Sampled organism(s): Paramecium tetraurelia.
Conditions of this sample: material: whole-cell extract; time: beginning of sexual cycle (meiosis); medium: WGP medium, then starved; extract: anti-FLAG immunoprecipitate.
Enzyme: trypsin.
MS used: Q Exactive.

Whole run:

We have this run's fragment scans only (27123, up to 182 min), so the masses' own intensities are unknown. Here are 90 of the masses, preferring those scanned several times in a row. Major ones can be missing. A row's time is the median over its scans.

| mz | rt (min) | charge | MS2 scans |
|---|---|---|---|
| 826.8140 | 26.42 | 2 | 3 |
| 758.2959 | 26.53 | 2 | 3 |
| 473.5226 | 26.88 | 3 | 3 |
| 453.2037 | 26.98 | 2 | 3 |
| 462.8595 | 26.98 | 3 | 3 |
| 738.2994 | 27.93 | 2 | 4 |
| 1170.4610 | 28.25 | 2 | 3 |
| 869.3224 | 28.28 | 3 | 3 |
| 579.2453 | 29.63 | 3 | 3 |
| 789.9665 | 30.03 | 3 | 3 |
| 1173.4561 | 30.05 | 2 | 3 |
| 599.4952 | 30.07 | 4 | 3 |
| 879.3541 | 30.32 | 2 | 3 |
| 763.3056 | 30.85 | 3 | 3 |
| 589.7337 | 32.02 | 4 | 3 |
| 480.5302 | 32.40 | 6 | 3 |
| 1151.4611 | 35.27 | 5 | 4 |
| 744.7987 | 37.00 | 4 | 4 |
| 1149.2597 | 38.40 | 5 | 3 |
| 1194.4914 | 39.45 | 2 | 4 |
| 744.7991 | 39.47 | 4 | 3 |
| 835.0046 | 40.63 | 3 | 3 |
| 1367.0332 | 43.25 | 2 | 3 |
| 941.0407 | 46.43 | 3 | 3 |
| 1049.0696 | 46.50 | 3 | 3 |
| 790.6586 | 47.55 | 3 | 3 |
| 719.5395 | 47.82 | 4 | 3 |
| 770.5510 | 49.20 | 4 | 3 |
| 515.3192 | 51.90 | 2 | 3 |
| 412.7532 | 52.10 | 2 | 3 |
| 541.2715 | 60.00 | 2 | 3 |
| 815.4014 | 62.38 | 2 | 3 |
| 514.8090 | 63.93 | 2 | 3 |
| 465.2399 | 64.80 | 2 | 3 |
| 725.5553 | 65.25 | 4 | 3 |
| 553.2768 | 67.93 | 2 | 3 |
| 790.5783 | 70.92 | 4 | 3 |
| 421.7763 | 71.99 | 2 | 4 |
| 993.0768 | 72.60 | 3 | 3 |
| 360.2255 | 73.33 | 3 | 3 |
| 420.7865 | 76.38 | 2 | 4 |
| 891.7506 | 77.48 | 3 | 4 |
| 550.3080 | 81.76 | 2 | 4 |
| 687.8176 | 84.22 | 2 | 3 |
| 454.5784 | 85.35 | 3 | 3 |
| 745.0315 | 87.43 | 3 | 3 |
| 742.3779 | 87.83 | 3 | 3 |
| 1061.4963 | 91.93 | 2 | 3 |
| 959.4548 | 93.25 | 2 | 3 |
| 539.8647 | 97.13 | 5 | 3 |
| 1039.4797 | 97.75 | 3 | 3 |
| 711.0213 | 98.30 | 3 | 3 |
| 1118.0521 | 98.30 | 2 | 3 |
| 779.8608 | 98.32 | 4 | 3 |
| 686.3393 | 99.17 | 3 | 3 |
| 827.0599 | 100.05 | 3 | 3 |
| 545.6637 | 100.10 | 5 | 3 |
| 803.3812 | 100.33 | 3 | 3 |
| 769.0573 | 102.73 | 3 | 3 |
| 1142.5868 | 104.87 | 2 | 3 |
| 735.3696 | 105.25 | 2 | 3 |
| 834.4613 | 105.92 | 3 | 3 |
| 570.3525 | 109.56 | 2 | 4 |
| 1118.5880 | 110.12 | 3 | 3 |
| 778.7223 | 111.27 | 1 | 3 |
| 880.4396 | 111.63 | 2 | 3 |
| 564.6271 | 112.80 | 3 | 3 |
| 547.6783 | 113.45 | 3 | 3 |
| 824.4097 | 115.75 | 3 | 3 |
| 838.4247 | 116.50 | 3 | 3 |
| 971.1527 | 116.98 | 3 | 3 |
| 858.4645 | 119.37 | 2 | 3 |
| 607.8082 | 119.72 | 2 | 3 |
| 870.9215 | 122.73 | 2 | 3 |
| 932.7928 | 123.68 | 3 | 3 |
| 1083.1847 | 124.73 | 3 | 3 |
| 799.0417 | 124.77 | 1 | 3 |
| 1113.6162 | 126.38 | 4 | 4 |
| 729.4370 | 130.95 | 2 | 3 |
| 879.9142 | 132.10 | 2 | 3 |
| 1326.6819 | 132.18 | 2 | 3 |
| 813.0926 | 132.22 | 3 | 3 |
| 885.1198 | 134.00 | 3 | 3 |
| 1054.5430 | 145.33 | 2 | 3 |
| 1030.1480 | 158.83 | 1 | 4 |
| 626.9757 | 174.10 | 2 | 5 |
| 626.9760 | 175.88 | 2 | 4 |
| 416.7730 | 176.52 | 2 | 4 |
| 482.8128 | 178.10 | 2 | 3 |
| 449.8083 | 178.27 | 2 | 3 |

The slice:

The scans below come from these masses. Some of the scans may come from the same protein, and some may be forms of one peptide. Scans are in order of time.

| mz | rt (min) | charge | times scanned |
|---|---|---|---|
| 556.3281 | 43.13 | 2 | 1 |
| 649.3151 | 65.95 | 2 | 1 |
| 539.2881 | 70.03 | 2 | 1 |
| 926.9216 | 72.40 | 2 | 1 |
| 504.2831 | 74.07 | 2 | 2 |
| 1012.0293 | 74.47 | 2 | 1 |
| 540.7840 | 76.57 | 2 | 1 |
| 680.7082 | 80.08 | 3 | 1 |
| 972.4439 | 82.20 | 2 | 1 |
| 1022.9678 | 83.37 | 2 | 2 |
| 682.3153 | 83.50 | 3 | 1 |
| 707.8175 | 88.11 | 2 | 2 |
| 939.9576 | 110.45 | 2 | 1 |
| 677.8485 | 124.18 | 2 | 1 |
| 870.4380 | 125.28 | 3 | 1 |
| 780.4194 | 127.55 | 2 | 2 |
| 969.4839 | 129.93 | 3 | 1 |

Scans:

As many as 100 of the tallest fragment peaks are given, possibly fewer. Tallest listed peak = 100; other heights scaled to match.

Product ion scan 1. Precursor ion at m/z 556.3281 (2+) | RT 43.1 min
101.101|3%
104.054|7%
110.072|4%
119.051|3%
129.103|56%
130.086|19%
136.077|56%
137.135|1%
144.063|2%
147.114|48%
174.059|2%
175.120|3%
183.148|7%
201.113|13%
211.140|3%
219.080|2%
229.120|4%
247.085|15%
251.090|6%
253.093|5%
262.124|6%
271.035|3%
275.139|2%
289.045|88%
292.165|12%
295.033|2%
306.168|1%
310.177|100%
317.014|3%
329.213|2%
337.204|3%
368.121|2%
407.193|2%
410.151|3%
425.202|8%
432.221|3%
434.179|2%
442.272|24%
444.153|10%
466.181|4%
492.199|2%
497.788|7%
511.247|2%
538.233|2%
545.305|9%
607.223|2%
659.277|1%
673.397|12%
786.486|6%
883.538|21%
Candidate: VEPLKLQER [0.90]
Identified fragments: [(175.12, "y1+"), (229.12, "b2+"), (337.20, "y5++"), (432.22, "y3+"), (442.27, "y7++"), (497.79, "y8-H2O++"), (545.31, "y4+"), (673.40, "y5+"), (786.49, "y6+"), (883.54, "y7+")]

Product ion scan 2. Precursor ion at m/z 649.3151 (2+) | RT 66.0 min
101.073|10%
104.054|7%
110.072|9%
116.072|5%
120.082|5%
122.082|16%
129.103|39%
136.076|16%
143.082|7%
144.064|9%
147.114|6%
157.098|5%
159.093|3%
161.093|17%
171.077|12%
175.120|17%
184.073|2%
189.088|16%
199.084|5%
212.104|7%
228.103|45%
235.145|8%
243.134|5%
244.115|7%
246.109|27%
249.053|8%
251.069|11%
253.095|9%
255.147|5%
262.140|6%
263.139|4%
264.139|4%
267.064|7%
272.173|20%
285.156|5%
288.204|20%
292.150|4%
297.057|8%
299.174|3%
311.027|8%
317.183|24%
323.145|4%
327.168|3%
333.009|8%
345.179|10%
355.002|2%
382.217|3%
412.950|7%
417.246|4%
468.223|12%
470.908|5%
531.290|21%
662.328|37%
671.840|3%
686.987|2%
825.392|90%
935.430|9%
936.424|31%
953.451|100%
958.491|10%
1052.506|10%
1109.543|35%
Candidate: TSGVQYMNELR [0.70]; or TSGVQYMNEIR [0.25]
Identified fragments (top candidate): [(104.05, "immonium M"), (129.10, "int. GV-CO"), (136.08, "immonium Y"), (157.10, "int. GV"), (161.09, "a2+"), (171.08, "b2-H2O+"), (175.12, "y1+"), (189.09, "b2+"), (243.13, "int. EL"), (246.11, "b3+"), (285.16, "int. GVQ"), (288.20, "y2+"), (317.18, "a4+"), (327.17, "b4-H2O+"), (345.18, "b4+"), (417.25, "y3+"), (468.22, "y7-H2O++"), (531.29, "y4+"), (662.33, "y5+"), (825.39, "y6+"), (935.43, "y7-H2O+"), (936.42, "y7-NH3+"), (953.45, "y7+"), (1109.54, "y9+")]

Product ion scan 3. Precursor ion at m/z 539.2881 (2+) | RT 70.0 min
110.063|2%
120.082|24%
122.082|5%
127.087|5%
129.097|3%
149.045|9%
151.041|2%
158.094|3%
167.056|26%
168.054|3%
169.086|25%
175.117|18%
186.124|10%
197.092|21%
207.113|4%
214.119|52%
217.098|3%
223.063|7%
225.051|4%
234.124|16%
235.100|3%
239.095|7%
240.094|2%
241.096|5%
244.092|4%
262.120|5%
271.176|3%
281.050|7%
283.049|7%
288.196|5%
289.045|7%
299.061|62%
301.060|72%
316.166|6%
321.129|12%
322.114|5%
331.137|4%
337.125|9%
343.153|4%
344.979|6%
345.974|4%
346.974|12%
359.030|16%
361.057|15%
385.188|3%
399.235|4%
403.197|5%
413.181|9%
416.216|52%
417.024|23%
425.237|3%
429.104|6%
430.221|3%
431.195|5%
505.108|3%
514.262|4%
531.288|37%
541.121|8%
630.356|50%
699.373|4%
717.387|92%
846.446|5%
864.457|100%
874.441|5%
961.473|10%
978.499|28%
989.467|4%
Candidate: VNFSVDQIR [0.99]
Identified fragments: [(120.08, "immonium F"), (158.09, "y1-NH3+"), (175.12, "y1+"), (186.12, "a2+"), (197.09, "b2-NH3+"), (214.12, "b2+"), (234.12, "int. NF-CO"), (244.09, "int. DQ"), (262.12, "int. NF"), (271.18, "y2-NH3+"), (399.24, "y3-NH3+"), (431.20, "b4-NH3+"), (514.26, "y4-NH3+"), (531.29, "y4+"), (630.36, "y5+"), (699.37, "y6-H2O+"), (717.39, "y6+"), (846.45, "y7-H2O+"), (864.46, "y7+"), (961.47, "y8-NH3+"), (978.50, "y8+")]

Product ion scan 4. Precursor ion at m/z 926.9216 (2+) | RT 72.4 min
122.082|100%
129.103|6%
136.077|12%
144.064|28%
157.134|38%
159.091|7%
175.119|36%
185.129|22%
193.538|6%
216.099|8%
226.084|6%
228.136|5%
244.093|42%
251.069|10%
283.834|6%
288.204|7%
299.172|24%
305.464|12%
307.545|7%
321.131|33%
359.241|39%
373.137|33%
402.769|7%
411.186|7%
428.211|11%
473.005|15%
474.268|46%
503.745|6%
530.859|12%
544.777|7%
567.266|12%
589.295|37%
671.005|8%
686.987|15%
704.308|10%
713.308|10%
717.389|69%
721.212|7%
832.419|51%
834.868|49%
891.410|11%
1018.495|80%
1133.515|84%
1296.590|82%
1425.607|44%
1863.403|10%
Candidate: ALNEEYDWDKDDALR [0.99]
Identified fragments: [(136.08, "immonium Y"), (157.13, "a2+"), (159.09, "immonium W"), (175.12, "y1+"), (185.13, "b2+"), (216.10, "int. NE-CO"), (226.08, "int. NE-H2O"), (228.14, "int. LN"), (244.09, "int. NE"), (288.20, "y2+"), (299.17, "b3+"), (359.24, "y3+"), (373.14, "int. NEE"), (411.19, "b4-NH3+"), (428.21, "b4+"), (474.27, "y4+"), (567.27, "y9++"), (589.30, "y5+"), (704.31, "y11-H2O++"), (717.39, "y6+"), (832.42, "y7+"), (834.87, "y13++"), (891.41, "y14++"), (1018.50, "y8+"), (1133.52, "y9+"), (1296.59, "y10+")]

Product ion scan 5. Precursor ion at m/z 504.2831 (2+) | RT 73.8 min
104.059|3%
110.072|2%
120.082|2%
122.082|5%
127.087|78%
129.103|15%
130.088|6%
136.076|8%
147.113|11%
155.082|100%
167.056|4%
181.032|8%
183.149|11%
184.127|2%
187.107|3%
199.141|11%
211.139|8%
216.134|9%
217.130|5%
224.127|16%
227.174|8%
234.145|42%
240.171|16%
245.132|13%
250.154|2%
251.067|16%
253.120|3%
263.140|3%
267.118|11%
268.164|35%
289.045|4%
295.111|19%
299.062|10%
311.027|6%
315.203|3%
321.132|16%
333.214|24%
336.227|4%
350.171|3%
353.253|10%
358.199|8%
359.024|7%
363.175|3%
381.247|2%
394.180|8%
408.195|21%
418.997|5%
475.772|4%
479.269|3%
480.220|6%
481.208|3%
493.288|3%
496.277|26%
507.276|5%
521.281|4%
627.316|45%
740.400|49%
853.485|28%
Candidate: GPLIMYVSK [0.99]
Identified fragments: [(127.09, "a2+"), (129.10, "y1-H2O+"), (130.09, "y1-NH3+"), (136.08, "immonium Y"), (147.11, "y1+"), (155.08, "b2+"), (187.11, "int. VS"), (216.13, "y2-H2O+"), (227.17, "int. LI"), (234.15, "y2+"), (240.17, "a3+"), (245.13, "int. IM"), (250.15, "b3-H2O+"), (263.14, "int. YV"), (267.12, "int. MY-CO"), (268.16, "b3+"), (295.11, "int. MY"), (315.20, "y3-H2O+"), (333.21, "y3+"), (350.17, "int. YVS"), (353.25, "a4+"), (381.25, "b4+"), (394.18, "int. MYV"), (408.20, "int. IMY"), (475.77, "y8++"), (481.21, "int. MYVS"), (496.28, "y4+"), (521.28, "int. LIMY"), (627.32, "y5+"), (740.40, "y6+"), (853.49, "y7+")]

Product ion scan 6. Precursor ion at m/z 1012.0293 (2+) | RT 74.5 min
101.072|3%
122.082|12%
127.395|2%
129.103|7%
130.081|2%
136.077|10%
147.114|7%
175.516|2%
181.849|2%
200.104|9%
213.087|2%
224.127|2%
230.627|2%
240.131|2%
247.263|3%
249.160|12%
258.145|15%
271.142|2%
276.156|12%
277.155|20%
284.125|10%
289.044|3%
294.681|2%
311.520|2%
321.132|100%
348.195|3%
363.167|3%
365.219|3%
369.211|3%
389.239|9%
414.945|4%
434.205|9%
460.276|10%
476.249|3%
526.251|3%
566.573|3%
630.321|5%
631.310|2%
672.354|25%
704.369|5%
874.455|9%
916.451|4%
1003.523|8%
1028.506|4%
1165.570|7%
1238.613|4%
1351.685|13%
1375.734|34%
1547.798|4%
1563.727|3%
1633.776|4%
Candidate: IYAQATPLHENLPDAIEK [0.99]
Identified fragments: [(101.07, "immonium Q"), (129.10, "y1-H2O+"), (136.08, "immonium Y"), (147.11, "y1+"), (200.10, "int. AQ"), (213.09, "int. PD"), (249.16, "a2+"), (258.15, "y2-H2O+"), (271.14, "int. AQA"), (276.16, "y2+"), (277.16, "b2+"), (284.13, "int. PDA"), (348.20, "b3+"), (363.17, "int. YAQ"), (389.24, "y3+"), (434.21, "int. YAQA"), (460.28, "y4+"), (476.25, "b4+"), (526.25, "int. PDAIE"), (630.32, "b6-H2O+"), (631.31, "b6-NH3+"), (672.35, "y6+"), (704.37, "int. PLHENL"), (874.46, "b16++"), (1003.52, "precursor-NH3++"), (1028.51, "y9+"), (1165.57, "y10+"), (1238.61, "b11+"), (1351.69, "b12+"), (1375.73, "y12+"), (1547.80, "y14+")]

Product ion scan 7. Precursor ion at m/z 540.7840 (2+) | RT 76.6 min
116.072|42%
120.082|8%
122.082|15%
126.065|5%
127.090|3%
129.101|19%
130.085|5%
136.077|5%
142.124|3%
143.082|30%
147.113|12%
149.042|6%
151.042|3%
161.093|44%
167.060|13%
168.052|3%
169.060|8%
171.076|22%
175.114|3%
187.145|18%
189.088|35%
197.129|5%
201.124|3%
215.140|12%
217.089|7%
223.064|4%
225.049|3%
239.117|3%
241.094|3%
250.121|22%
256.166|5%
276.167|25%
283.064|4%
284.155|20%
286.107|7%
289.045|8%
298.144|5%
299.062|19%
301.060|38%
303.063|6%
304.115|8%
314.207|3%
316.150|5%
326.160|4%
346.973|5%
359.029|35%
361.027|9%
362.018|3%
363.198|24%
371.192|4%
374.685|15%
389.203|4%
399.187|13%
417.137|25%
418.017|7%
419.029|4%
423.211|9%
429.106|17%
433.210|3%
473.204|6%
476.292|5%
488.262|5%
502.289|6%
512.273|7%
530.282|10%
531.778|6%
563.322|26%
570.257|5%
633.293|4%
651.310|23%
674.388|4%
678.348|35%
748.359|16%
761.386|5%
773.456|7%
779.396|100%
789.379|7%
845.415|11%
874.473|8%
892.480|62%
Candidate: STLTDSLLCK [0.99]
Identified fragments: [(129.10, "y1-H2O+"), (130.09, "y1-NH3+"), (147.11, "y1+"), (161.09, "a2+"), (171.08, "b2-H2O+"), (189.09, "b2+"), (250.12, "y2+"), (304.12, "int. TDS"), (314.21, "int. SLL"), (316.15, "int. DSL"), (476.29, "y4+"), (488.26, "y9-H2O++"), (531.78, "precursor-H2O++"), (563.32, "y5+"), (678.35, "y6+"), (761.39, "y7-H2O+"), (779.40, "y7+"), (874.47, "y8-H2O+"), (892.48, "y8+")]

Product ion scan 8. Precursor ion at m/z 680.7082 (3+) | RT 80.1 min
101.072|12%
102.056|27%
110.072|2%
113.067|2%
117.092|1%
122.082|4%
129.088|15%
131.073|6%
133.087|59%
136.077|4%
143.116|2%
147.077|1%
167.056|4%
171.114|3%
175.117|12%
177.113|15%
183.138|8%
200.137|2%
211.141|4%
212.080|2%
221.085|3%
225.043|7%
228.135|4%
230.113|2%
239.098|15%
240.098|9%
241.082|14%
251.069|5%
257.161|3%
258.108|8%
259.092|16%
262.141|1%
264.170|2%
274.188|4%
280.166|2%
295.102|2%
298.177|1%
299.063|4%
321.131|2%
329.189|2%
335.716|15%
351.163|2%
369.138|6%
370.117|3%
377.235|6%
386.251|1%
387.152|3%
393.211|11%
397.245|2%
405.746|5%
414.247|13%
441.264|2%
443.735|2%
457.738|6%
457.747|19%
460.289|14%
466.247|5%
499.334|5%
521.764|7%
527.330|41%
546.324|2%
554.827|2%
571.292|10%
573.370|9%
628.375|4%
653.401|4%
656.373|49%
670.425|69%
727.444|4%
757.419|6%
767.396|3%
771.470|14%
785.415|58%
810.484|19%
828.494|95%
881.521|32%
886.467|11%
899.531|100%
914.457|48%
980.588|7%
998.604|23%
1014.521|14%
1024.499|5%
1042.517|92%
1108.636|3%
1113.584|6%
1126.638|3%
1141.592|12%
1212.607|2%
Candidate: RGTVIEEEQVAGTPLSVVR [0.99]
Identified fragments: [(101.07, "immonium Q"), (102.06, "immonium E"), (171.11, "int. VA"), (175.12, "y1+"), (200.14, "int. QV-CO"), (228.14, "int. QV"), (230.11, "int. AGT"), (240.10, "int. EQ-H2O"), (241.08, "int. EE-H2O"), (257.16, "y2-NH3+"), (258.11, "int. EQ"), (259.09, "int. EE"), (264.17, "b5++"), (274.19, "y2+"), (280.17, "int. PLS-H2O"), (298.18, "int. PLS"), (335.72, "y6++"), (369.14, "int. EEQ-H2O"), (377.24, "y7-H2O++"), (386.25, "a4+"), (387.15, "int. EEQ"), (393.21, "b7++"), (397.25, "int. PLSV"), (405.75, "y8-H2O++"), (414.25, "b4+"), (441.26, "y9-H2O++"), (457.74, "b8++"), (460.29, "y4+"), (499.33, "a5+"), (521.76, "b9++"), (527.33, "b5+"), (554.83, "y11-H2O++"), (571.29, "b10++"), (573.37, "y5+"), (628.38, "a6+"), (653.40, "y6-NH3+"), (656.37, "b6+"), (670.43, "y6+"), (757.42, "a7+"), (767.40, "b7-H2O+"), (771.47, "y7+"), (785.42, "b7+"), (810.48, "y8-H2O+"), (828.49, "y8+"), (881.52, "y9-H2O+"), (886.47, "a8+"), (899.53, "y9+"), (914.46, "b8+"), (980.59, "y10-H2O+"), (998.60, "y10+"), (1014.52, "a9+"), (1024.50, "b9-H2O+"), (1042.52, "b9+"), (1108.64, "y11-H2O+"), (1113.58, "a10+"), (1141.59, "b10+"), (1212.61, "b11+")]

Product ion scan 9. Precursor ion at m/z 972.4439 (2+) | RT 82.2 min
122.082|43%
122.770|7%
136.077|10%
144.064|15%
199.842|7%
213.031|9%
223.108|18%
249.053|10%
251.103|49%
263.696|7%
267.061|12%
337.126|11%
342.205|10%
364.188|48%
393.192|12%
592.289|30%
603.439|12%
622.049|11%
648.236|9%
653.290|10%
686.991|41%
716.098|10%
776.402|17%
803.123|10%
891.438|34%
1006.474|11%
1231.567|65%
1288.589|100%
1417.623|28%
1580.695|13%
Candidate: SYLYEGPQDDAIAQSMR [0.99]
Identified fragments: [(136.08, "immonium Y"), (223.11, "a2+"), (251.10, "b2+"), (364.19, "b3+"), (393.19, "y3+"), (592.29, "y5+"), (776.40, "y7+"), (891.44, "y8+"), (1006.47, "y9+"), (1231.57, "y11+"), (1288.59, "y12+"), (1417.62, "y13+"), (1580.70, "y14+")]

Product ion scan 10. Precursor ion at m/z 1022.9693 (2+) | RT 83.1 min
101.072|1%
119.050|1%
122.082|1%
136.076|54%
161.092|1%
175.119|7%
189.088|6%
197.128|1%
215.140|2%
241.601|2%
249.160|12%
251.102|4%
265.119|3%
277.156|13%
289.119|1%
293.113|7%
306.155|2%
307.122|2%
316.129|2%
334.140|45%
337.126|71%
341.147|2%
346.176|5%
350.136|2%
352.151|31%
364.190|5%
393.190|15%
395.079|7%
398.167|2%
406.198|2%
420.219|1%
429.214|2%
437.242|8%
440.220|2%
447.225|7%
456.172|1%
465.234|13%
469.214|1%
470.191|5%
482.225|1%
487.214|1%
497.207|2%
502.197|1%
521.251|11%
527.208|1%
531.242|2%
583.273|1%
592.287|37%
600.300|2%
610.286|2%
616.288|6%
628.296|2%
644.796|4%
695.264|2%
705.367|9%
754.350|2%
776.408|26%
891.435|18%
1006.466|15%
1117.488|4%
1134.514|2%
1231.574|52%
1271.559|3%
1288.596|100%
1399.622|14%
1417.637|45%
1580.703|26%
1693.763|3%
Against scan 9, this peptide measures about 101.05 Da heavier. The peaks in common include that scan's y5+, y7+, y8+, y9+, y11+, y12+, y13+ and y14+. Shifted by that mass: scan 9's b2+ to 352.15 (b3+ here), b3+ to 465.23 (b4+ here).
Candidate: TSYLYEGPQDDAIAQSMR [0.99]
Identified fragments: [(101.07, "immonium Q"), (136.08, "immonium Y"), (161.09, "a2+"), (175.12, "y1+"), (189.09, "b2+"), (249.16, "int. YL-CO"), (251.10, "int. SY"), (265.12, "int. YE-CO"), (277.16, "int. YL"), (293.11, "int. YE"), (334.14, "b3-H2O+"), (341.15, "int. PQD"), (350.14, "int. YEG"), (352.15, "b3+"), (393.19, "y3+"), (398.17, "int. GPQD"), (406.20, "int. LYE"), (437.24, "a4+"), (440.22, "int. YLY"), (447.23, "b4-H2O+"), (456.17, "int. PQDD"), (465.23, "b4+"), (521.25, "y4+"), (527.21, "int. PQDDA"), (592.29, "y5+"), (600.30, "a5+"), (610.29, "b5-H2O+"), (616.29, "y11++"), (628.30, "b5+"), (644.80, "y12++"), (705.37, "y6+"), (776.41, "y7+"), (891.44, "y8+"), (1006.47, "y9+"), (1117.49, "y10-NH3+"), (1134.51, "y10+"), (1231.57, "y11+"), (1271.56, "y12-NH3+"), (1288.60, "y12+"), (1399.62, "y13-H2O+"), (1417.64, "y13+"), (1580.70, "y14+")]

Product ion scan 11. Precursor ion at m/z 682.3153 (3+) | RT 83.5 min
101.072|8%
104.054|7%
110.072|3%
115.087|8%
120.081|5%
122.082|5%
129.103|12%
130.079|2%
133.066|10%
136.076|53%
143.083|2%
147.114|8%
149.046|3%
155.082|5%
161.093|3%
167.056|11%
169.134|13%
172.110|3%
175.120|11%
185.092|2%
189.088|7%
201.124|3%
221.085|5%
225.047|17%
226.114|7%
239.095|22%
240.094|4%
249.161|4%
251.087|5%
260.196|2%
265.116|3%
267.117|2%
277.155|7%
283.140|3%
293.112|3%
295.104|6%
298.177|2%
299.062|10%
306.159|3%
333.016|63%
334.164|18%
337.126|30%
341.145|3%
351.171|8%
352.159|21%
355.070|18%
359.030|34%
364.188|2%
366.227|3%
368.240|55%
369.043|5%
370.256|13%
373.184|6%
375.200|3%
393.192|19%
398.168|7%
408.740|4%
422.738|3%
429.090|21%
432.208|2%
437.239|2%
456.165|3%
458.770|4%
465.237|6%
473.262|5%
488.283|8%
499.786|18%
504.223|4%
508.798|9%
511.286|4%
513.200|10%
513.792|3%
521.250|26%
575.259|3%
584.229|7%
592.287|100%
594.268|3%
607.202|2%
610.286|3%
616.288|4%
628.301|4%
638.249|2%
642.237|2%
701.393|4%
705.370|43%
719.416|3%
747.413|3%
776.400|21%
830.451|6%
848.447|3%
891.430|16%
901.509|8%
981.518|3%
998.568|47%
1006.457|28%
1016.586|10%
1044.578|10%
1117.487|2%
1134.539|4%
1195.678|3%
Same neutral mass as scan 10, at another charge and at about the same time. Shared peaks include that scan's y4+, y5+, y6+, y7+, y8+, y9+, y10+ and y11++.
Candidate: TSYLYEGPQDDAIAQSMR [0.99]
Identified fragments: [(101.07, "immonium Q"), (104.05, "immonium M"), (136.08, "immonium Y"), (161.09, "a2+"), (175.12, "y1+"), (189.09, "b2+"), (283.14, "int. GPQ"), (306.16, "y2+"), (341.15, "int. PQD"), (364.19, "int. SYL"), (393.19, "y3+"), (398.17, "int. GPQD"), (437.24, "a4+"), (465.24, "b4+"), (504.22, "y4-NH3+"), (521.25, "y4+"), (575.26, "y5-NH3+"), (592.29, "y5+"), (610.29, "b5-H2O+"), (616.29, "y11++"), (628.30, "b5+"), (705.37, "y6+"), (776.40, "y7+"), (891.43, "y8+"), (1006.46, "y9+"), (1117.49, "y10-NH3+"), (1134.54, "y10+")]
Another precursor seems to contribute: RTDKFVTPVPSLNVINGGK/3 at m/z 681.38, with y1+ 147.11, b3+ 373.18, y4+ 375.20, y5+ 488.28, y7+ 701.39, b6+ 747.41, y9+ 901.51, y10+ 998.57, b9+ 1044.58

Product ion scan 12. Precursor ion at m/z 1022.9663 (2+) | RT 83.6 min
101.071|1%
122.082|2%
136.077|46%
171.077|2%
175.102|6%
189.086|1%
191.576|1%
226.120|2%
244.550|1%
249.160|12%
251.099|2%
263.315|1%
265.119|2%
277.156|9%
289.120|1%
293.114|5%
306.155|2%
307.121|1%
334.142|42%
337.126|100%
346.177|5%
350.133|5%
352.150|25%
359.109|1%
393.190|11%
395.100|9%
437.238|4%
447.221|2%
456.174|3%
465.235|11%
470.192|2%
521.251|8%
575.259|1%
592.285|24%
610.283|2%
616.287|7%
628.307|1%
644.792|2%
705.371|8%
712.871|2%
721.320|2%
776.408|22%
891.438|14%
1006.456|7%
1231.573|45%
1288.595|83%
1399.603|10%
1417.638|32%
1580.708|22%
Same precursor as scan 10. The peaks in common include that scan's y8+, y9+, y11+, y11++, y12+, y12++, y13+ and y14+.
Candidate: TSYLYEGPQDDAIAQSMR [0.99]
Identified fragments: [(101.07, "immonium Q"), (136.08, "immonium Y"), (171.08, "b2-H2O+"), (189.09, "b2+"), (226.12, "int. PQ"), (249.16, "int. YL-CO"), (265.12, "int. YE-CO"), (277.16, "int. YL"), (293.11, "int. YE"), (306.16, "y2+"), (334.14, "b3-H2O+"), (350.13, "int. YEG"), (352.15, "b3+"), (393.19, "y3+"), (437.24, "a4+"), (447.22, "b4-H2O+"), (456.17, "int. PQDD"), (465.24, "b4+"), (521.25, "y4+"), (575.26, "y5-NH3+"), (592.29, "y5+"), (610.28, "b5-H2O+"), (616.29, "y11++"), (628.31, "b5+"), (644.79, "y12++"), (705.37, "y6+"), (776.41, "y7+"), (891.44, "y8+"), (1006.46, "y9+"), (1231.57, "y11+"), (1288.60, "y12+"), (1399.60, "y13-H2O+"), (1417.64, "y13+"), (1580.71, "y14+")]

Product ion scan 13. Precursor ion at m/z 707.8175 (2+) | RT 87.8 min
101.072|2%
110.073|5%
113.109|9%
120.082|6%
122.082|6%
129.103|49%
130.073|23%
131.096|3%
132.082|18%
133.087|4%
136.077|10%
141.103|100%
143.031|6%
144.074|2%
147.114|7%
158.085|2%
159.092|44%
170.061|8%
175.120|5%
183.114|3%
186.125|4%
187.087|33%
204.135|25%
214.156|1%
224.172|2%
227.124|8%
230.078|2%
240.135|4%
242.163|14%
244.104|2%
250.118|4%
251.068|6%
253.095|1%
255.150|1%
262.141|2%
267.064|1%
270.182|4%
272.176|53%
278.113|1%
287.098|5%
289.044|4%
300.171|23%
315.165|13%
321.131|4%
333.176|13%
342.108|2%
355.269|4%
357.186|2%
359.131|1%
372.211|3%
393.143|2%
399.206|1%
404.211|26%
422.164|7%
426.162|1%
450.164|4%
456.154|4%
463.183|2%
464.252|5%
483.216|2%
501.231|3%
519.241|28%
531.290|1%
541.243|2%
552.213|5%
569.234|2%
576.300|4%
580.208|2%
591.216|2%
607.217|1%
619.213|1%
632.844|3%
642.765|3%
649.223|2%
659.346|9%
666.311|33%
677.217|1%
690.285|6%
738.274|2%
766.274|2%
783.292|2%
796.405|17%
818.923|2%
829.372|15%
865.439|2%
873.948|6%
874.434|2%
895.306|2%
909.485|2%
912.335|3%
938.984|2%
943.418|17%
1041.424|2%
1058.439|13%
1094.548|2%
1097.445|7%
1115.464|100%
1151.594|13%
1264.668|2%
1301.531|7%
Candidate: LWGDNYFDAEGK [0.99]
Identified fragments: [(120.08, "immonium F"), (129.10, "y1-H2O+"), (136.08, "immonium Y"), (147.11, "y1+"), (159.09, "immonium W"), (186.13, "y2-H2O+"), (204.14, "y2+"), (230.08, "int. DN"), (250.12, "int. NY-CO"), (272.18, "a2+"), (278.11, "int. NY"), (287.10, "int. GDN"), (300.17, "b2+"), (315.17, "y3-H2O+"), (333.18, "y3+"), (357.19, "b3+"), (393.14, "int. DNY"), (404.21, "y4+"), (450.16, "int. GDNY"), (463.18, "int. FDAE"), (501.23, "y5-H2O+"), (519.24, "y5+"), (569.23, "b5-NH3+"), (642.77, "y11-NH3++"), (666.31, "y6+"), (829.37, "y7+"), (943.42, "y8+"), (1041.42, "y9-NH3+"), (1058.44, "y9+"), (1097.45, "y10-H2O+"), (1115.46, "y10+"), (1301.53, "y11+")]
Another precursor seems to contribute: LKLQLEELGGQIHQNIER/3 at m/z 706.73, with y1+ 175.12, b3+ 355.27, y4+ 531.29, y5+ 659.35, y6+ 796.41, y7+ 909.49, y10+ 1151.59, y11+ 1264.67

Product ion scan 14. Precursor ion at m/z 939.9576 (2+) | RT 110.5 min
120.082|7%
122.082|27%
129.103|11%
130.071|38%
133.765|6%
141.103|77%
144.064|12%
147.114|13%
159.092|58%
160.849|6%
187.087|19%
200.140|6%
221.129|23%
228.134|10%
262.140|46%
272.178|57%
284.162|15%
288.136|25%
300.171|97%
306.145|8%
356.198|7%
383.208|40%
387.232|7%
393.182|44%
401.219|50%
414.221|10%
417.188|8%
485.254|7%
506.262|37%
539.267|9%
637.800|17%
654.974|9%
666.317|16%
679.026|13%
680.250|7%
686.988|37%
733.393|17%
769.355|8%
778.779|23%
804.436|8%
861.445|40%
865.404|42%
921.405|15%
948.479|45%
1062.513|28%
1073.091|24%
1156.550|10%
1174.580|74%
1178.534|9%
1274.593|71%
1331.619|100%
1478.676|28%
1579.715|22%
Candidate: IWTFGPDNSGANILMDK [0.99]
Identified fragments: [(120.08, "immonium F"), (129.10, "y1-H2O+"), (147.11, "y1+"), (159.09, "immonium W"), (200.14, "int. NI-CO"), (228.13, "int. NI"), (262.14, "y2+"), (272.18, "a2+"), (288.14, "int. WT"), (300.17, "b2+"), (306.15, "int. TFG"), (383.21, "b3-H2O+"), (393.18, "y3+"), (401.22, "b3+"), (506.26, "y4+"), (637.80, "y12++"), (666.32, "y13++"), (733.39, "y6+"), (804.44, "y7+"), (861.45, "y8+"), (948.48, "y9+"), (1062.51, "y10+"), (1274.59, "y12+"), (1331.62, "y13+"), (1478.68, "y14+"), (1579.72, "y15+")]

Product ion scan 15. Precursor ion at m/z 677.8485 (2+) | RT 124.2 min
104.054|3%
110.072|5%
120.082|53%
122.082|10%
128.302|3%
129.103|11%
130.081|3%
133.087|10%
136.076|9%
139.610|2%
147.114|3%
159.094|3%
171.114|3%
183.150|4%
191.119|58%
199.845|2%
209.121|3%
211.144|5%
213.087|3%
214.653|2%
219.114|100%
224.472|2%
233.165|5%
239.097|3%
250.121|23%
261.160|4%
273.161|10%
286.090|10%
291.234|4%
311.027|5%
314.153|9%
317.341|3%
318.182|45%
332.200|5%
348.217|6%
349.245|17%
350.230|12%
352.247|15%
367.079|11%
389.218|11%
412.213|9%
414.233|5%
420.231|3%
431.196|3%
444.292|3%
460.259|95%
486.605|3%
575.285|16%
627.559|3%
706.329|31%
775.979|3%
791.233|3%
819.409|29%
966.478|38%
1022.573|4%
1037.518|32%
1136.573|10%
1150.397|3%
Candidate: AFVAFIMDPICK [0.99]
Identified fragments: [(104.05, "immonium M"), (120.08, "immonium F"), (129.10, "y1-H2O+"), (147.11, "y1+"), (171.11, "int. VA"), (183.15, "int. PI-CO"), (191.12, "a2+"), (211.14, "int. PI"), (213.09, "int. DP"), (219.11, "b2+"), (233.17, "int. FI-CO"), (250.12, "y2+"), (261.16, "int. FI"), (314.15, "int. PIC"), (318.18, "b3+"), (332.20, "int. AFI"), (389.22, "b4+"), (460.26, "y4+"), (575.29, "y5+"), (706.33, "y6+"), (819.41, "y7+"), (966.48, "y8+"), (1037.52, "y9+"), (1136.57, "y10+")]

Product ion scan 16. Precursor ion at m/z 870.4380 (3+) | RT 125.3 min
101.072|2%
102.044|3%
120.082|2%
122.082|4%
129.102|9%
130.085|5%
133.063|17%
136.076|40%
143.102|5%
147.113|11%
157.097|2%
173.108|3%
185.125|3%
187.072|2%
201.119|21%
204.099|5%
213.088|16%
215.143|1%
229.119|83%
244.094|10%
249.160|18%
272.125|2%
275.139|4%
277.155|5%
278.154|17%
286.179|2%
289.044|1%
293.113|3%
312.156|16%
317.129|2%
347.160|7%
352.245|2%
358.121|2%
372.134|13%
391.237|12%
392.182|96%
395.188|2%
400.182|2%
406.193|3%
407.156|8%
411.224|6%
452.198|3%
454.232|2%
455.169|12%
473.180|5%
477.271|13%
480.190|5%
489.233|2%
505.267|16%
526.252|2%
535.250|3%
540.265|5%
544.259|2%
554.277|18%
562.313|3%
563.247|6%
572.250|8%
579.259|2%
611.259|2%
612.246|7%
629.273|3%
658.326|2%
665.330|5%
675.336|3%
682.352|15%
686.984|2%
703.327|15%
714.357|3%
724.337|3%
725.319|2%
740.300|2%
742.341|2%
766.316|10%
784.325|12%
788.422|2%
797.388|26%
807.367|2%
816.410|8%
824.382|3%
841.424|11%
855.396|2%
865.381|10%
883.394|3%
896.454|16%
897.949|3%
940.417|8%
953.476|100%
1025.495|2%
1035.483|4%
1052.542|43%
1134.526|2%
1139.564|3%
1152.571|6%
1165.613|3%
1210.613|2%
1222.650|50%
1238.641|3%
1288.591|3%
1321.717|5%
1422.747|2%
Candidate: VEYIPDVPCGNTVGLVGVDQYLMK [0.99]
Identified fragments: [(101.07, "immonium Q"), (129.10, "y1-H2O+"), (130.09, "y1-NH3+"), (136.08, "immonium Y"), (147.11, "y1+"), (157.10, "int. VG"), (213.09, "int. PD"), (229.12, "b2+"), (244.09, "int. DQ"), (249.16, "int. YI-CO"), (272.13, "int. GVD"), (277.16, "int. YI"), (278.15, "y2+"), (293.11, "int. EY"), (312.16, "int. PDV"), (372.13, "int. PCGN"), (391.24, "y3+"), (392.18, "b3+"), (400.18, "int. GVDQ"), (407.16, "int. DQY"), (473.18, "int. PCGNT"), (477.27, "a4+"), (489.23, "int. YIPD"), (505.27, "b4+"), (572.25, "int. PCGNTV"), (665.33, "y5-NH3+"), (682.35, "y5+"), (788.42, "y15-H2O++"), (797.39, "y6+"), (816.41, "b7+"), (896.45, "y7+"), (953.48, "y8+"), (1052.54, "y9+"), (1165.61, "y10+"), (1222.65, "y11+"), (1288.59, "b12+"), (1321.72, "y12+"), (1422.75, "y13+")]

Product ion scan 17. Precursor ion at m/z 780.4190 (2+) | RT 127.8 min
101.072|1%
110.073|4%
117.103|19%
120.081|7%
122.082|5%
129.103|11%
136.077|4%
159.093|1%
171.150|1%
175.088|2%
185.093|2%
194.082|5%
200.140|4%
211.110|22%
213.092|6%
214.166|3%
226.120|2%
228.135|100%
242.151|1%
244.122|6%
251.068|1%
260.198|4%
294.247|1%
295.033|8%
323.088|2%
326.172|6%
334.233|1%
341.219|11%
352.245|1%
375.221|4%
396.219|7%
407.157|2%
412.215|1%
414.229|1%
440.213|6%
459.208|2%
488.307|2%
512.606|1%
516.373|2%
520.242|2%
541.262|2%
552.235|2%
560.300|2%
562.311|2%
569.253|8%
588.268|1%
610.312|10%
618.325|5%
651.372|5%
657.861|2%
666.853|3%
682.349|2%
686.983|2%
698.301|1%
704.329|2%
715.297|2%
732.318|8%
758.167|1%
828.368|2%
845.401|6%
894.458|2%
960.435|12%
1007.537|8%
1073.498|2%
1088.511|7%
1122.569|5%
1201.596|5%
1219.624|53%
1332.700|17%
Candidate: VQLPDLNEYLDKL [0.70]; or VQLPDLNEYLDKI [0.25]
Identified fragments (top candidate): [(101.07, "immonium Q"), (136.08, "immonium Y"), (200.14, "a2+"), (211.11, "b2-NH3+"), (228.14, "b2+"), (242.15, "int. QL"), (260.20, "y2+"), (326.17, "int. LPD"), (341.22, "b3+"), (375.22, "y3+"), (407.16, "int. NEY"), (440.21, "int. PDLN"), (488.31, "y4+"), (520.24, "int. LNEY"), (569.25, "int. PDLNE"), (610.31, "y10++"), (651.37, "y5+"), (657.86, "y11-H2O++"), (666.85, "y11++"), (732.32, "int. PDLNEY"), (894.46, "y7+"), (1007.54, "y8+"), (1122.57, "y9+"), (1201.60, "y10-H2O+"), (1219.62, "y10+"), (1332.70, "y11+")]

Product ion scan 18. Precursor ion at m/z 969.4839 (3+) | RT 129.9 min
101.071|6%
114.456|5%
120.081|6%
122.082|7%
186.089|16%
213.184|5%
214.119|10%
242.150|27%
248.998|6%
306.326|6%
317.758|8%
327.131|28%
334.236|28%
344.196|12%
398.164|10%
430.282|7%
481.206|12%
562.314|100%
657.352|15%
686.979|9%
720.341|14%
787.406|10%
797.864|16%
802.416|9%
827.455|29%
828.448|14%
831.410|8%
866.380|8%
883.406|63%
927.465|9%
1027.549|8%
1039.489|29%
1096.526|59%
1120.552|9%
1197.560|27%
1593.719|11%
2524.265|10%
Candidate: LQEPVFLAEITAPNDATGGVYNCLNTR [0.90]
Identified fragments: [(101.07, "immonium Q"), (120.08, "immonium F"), (214.12, "int. GGV"), (242.15, "b2+"), (327.13, "int. PND"), (344.20, "int. PVF"), (398.16, "int. APND"), (720.34, "y6+"), (797.86, "y15++"), (827.46, "b7+"), (866.38, "y7-NH3+"), (883.41, "y7+"), (1027.55, "b9+"), (1039.49, "y9+"), (1096.53, "y10+"), (1197.56, "y11+")]

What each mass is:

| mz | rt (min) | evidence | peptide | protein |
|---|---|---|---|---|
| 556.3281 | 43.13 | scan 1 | VEPLKLQER | Tr-type G domain-containing protein (A0CEH0) |
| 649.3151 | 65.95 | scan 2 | TSGVQYMNELR (I or L uncertain) | Tr-type G domain-containing protein (A0CEH0) |
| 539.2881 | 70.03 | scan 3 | VNFSVDQIR | Tr-type G domain-containing protein (A0CEH0) |
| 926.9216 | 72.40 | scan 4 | ALNEEYDWDKDDALR | Tr-type G domain-containing protein (A0CEH0) |
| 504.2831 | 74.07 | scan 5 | GPLIMYVSK | Tr-type G domain-containing protein (A0CEH0) |
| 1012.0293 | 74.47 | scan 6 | IYAQATPLHENLPDAIEK | Tr-type G domain-containing protein (A0CEH0) |
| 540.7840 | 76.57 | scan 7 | STLTDSLLCK | Tr-type G domain-containing protein (A0CEH0) |
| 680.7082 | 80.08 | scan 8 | RGTVIEEEQVAGTPLSVVR | Tr-type G domain-containing protein (A0CEH0) |
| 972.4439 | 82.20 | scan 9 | SYLYEGPQDDAIAQSMR | Tr-type G domain-containing protein (A0CEH0) |
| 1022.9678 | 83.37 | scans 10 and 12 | TSYLYEGPQDDAIAQSMR | Tr-type G domain-containing protein (A0CEH0) |
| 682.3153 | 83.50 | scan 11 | TSYLYEGPQDDAIAQSMR | Tr-type G domain-containing protein (A0CEH0) |
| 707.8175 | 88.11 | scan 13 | LWGDNYFDAEGK | Tr-type G domain-containing protein (A0CEH0) |
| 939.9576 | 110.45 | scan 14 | IWTFGPDNSGANILMDK | Tr-type G domain-containing protein (A0CEH0) |
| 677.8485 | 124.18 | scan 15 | AFVAFIMDPICK | Tr-type G domain-containing protein (A0CEH0) |
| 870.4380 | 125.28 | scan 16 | VEYIPDVPCGNTVGLVGVDQYLMK | Tr-type G domain-containing protein (A0CEH0) |
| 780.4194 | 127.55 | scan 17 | VQLPDLNEYLDKL (I or L uncertain) | Tr-type G domain-containing protein (A0CEH0) |
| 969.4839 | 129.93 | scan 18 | LQEPVFLAEITAPNDATGGVYNCLNTR | Tr-type G domain-containing protein (A0CEH0) |

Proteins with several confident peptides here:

- Scans 1, 2, 3, 4, 5, 6, 7, 8, 9, 10, 11, 12, 13, 14, 15, 16, 17 and 18: 16 peptides of Tr-type G domain-containing protein (GSPATT00037624001, A0CEH0). These scans cover residues 2-10, 33-42, 223-243, 260-271, 341-358, 364-372, 430-453, 574-591, 606-648, 712-757 and 818-830 of its 830 residues.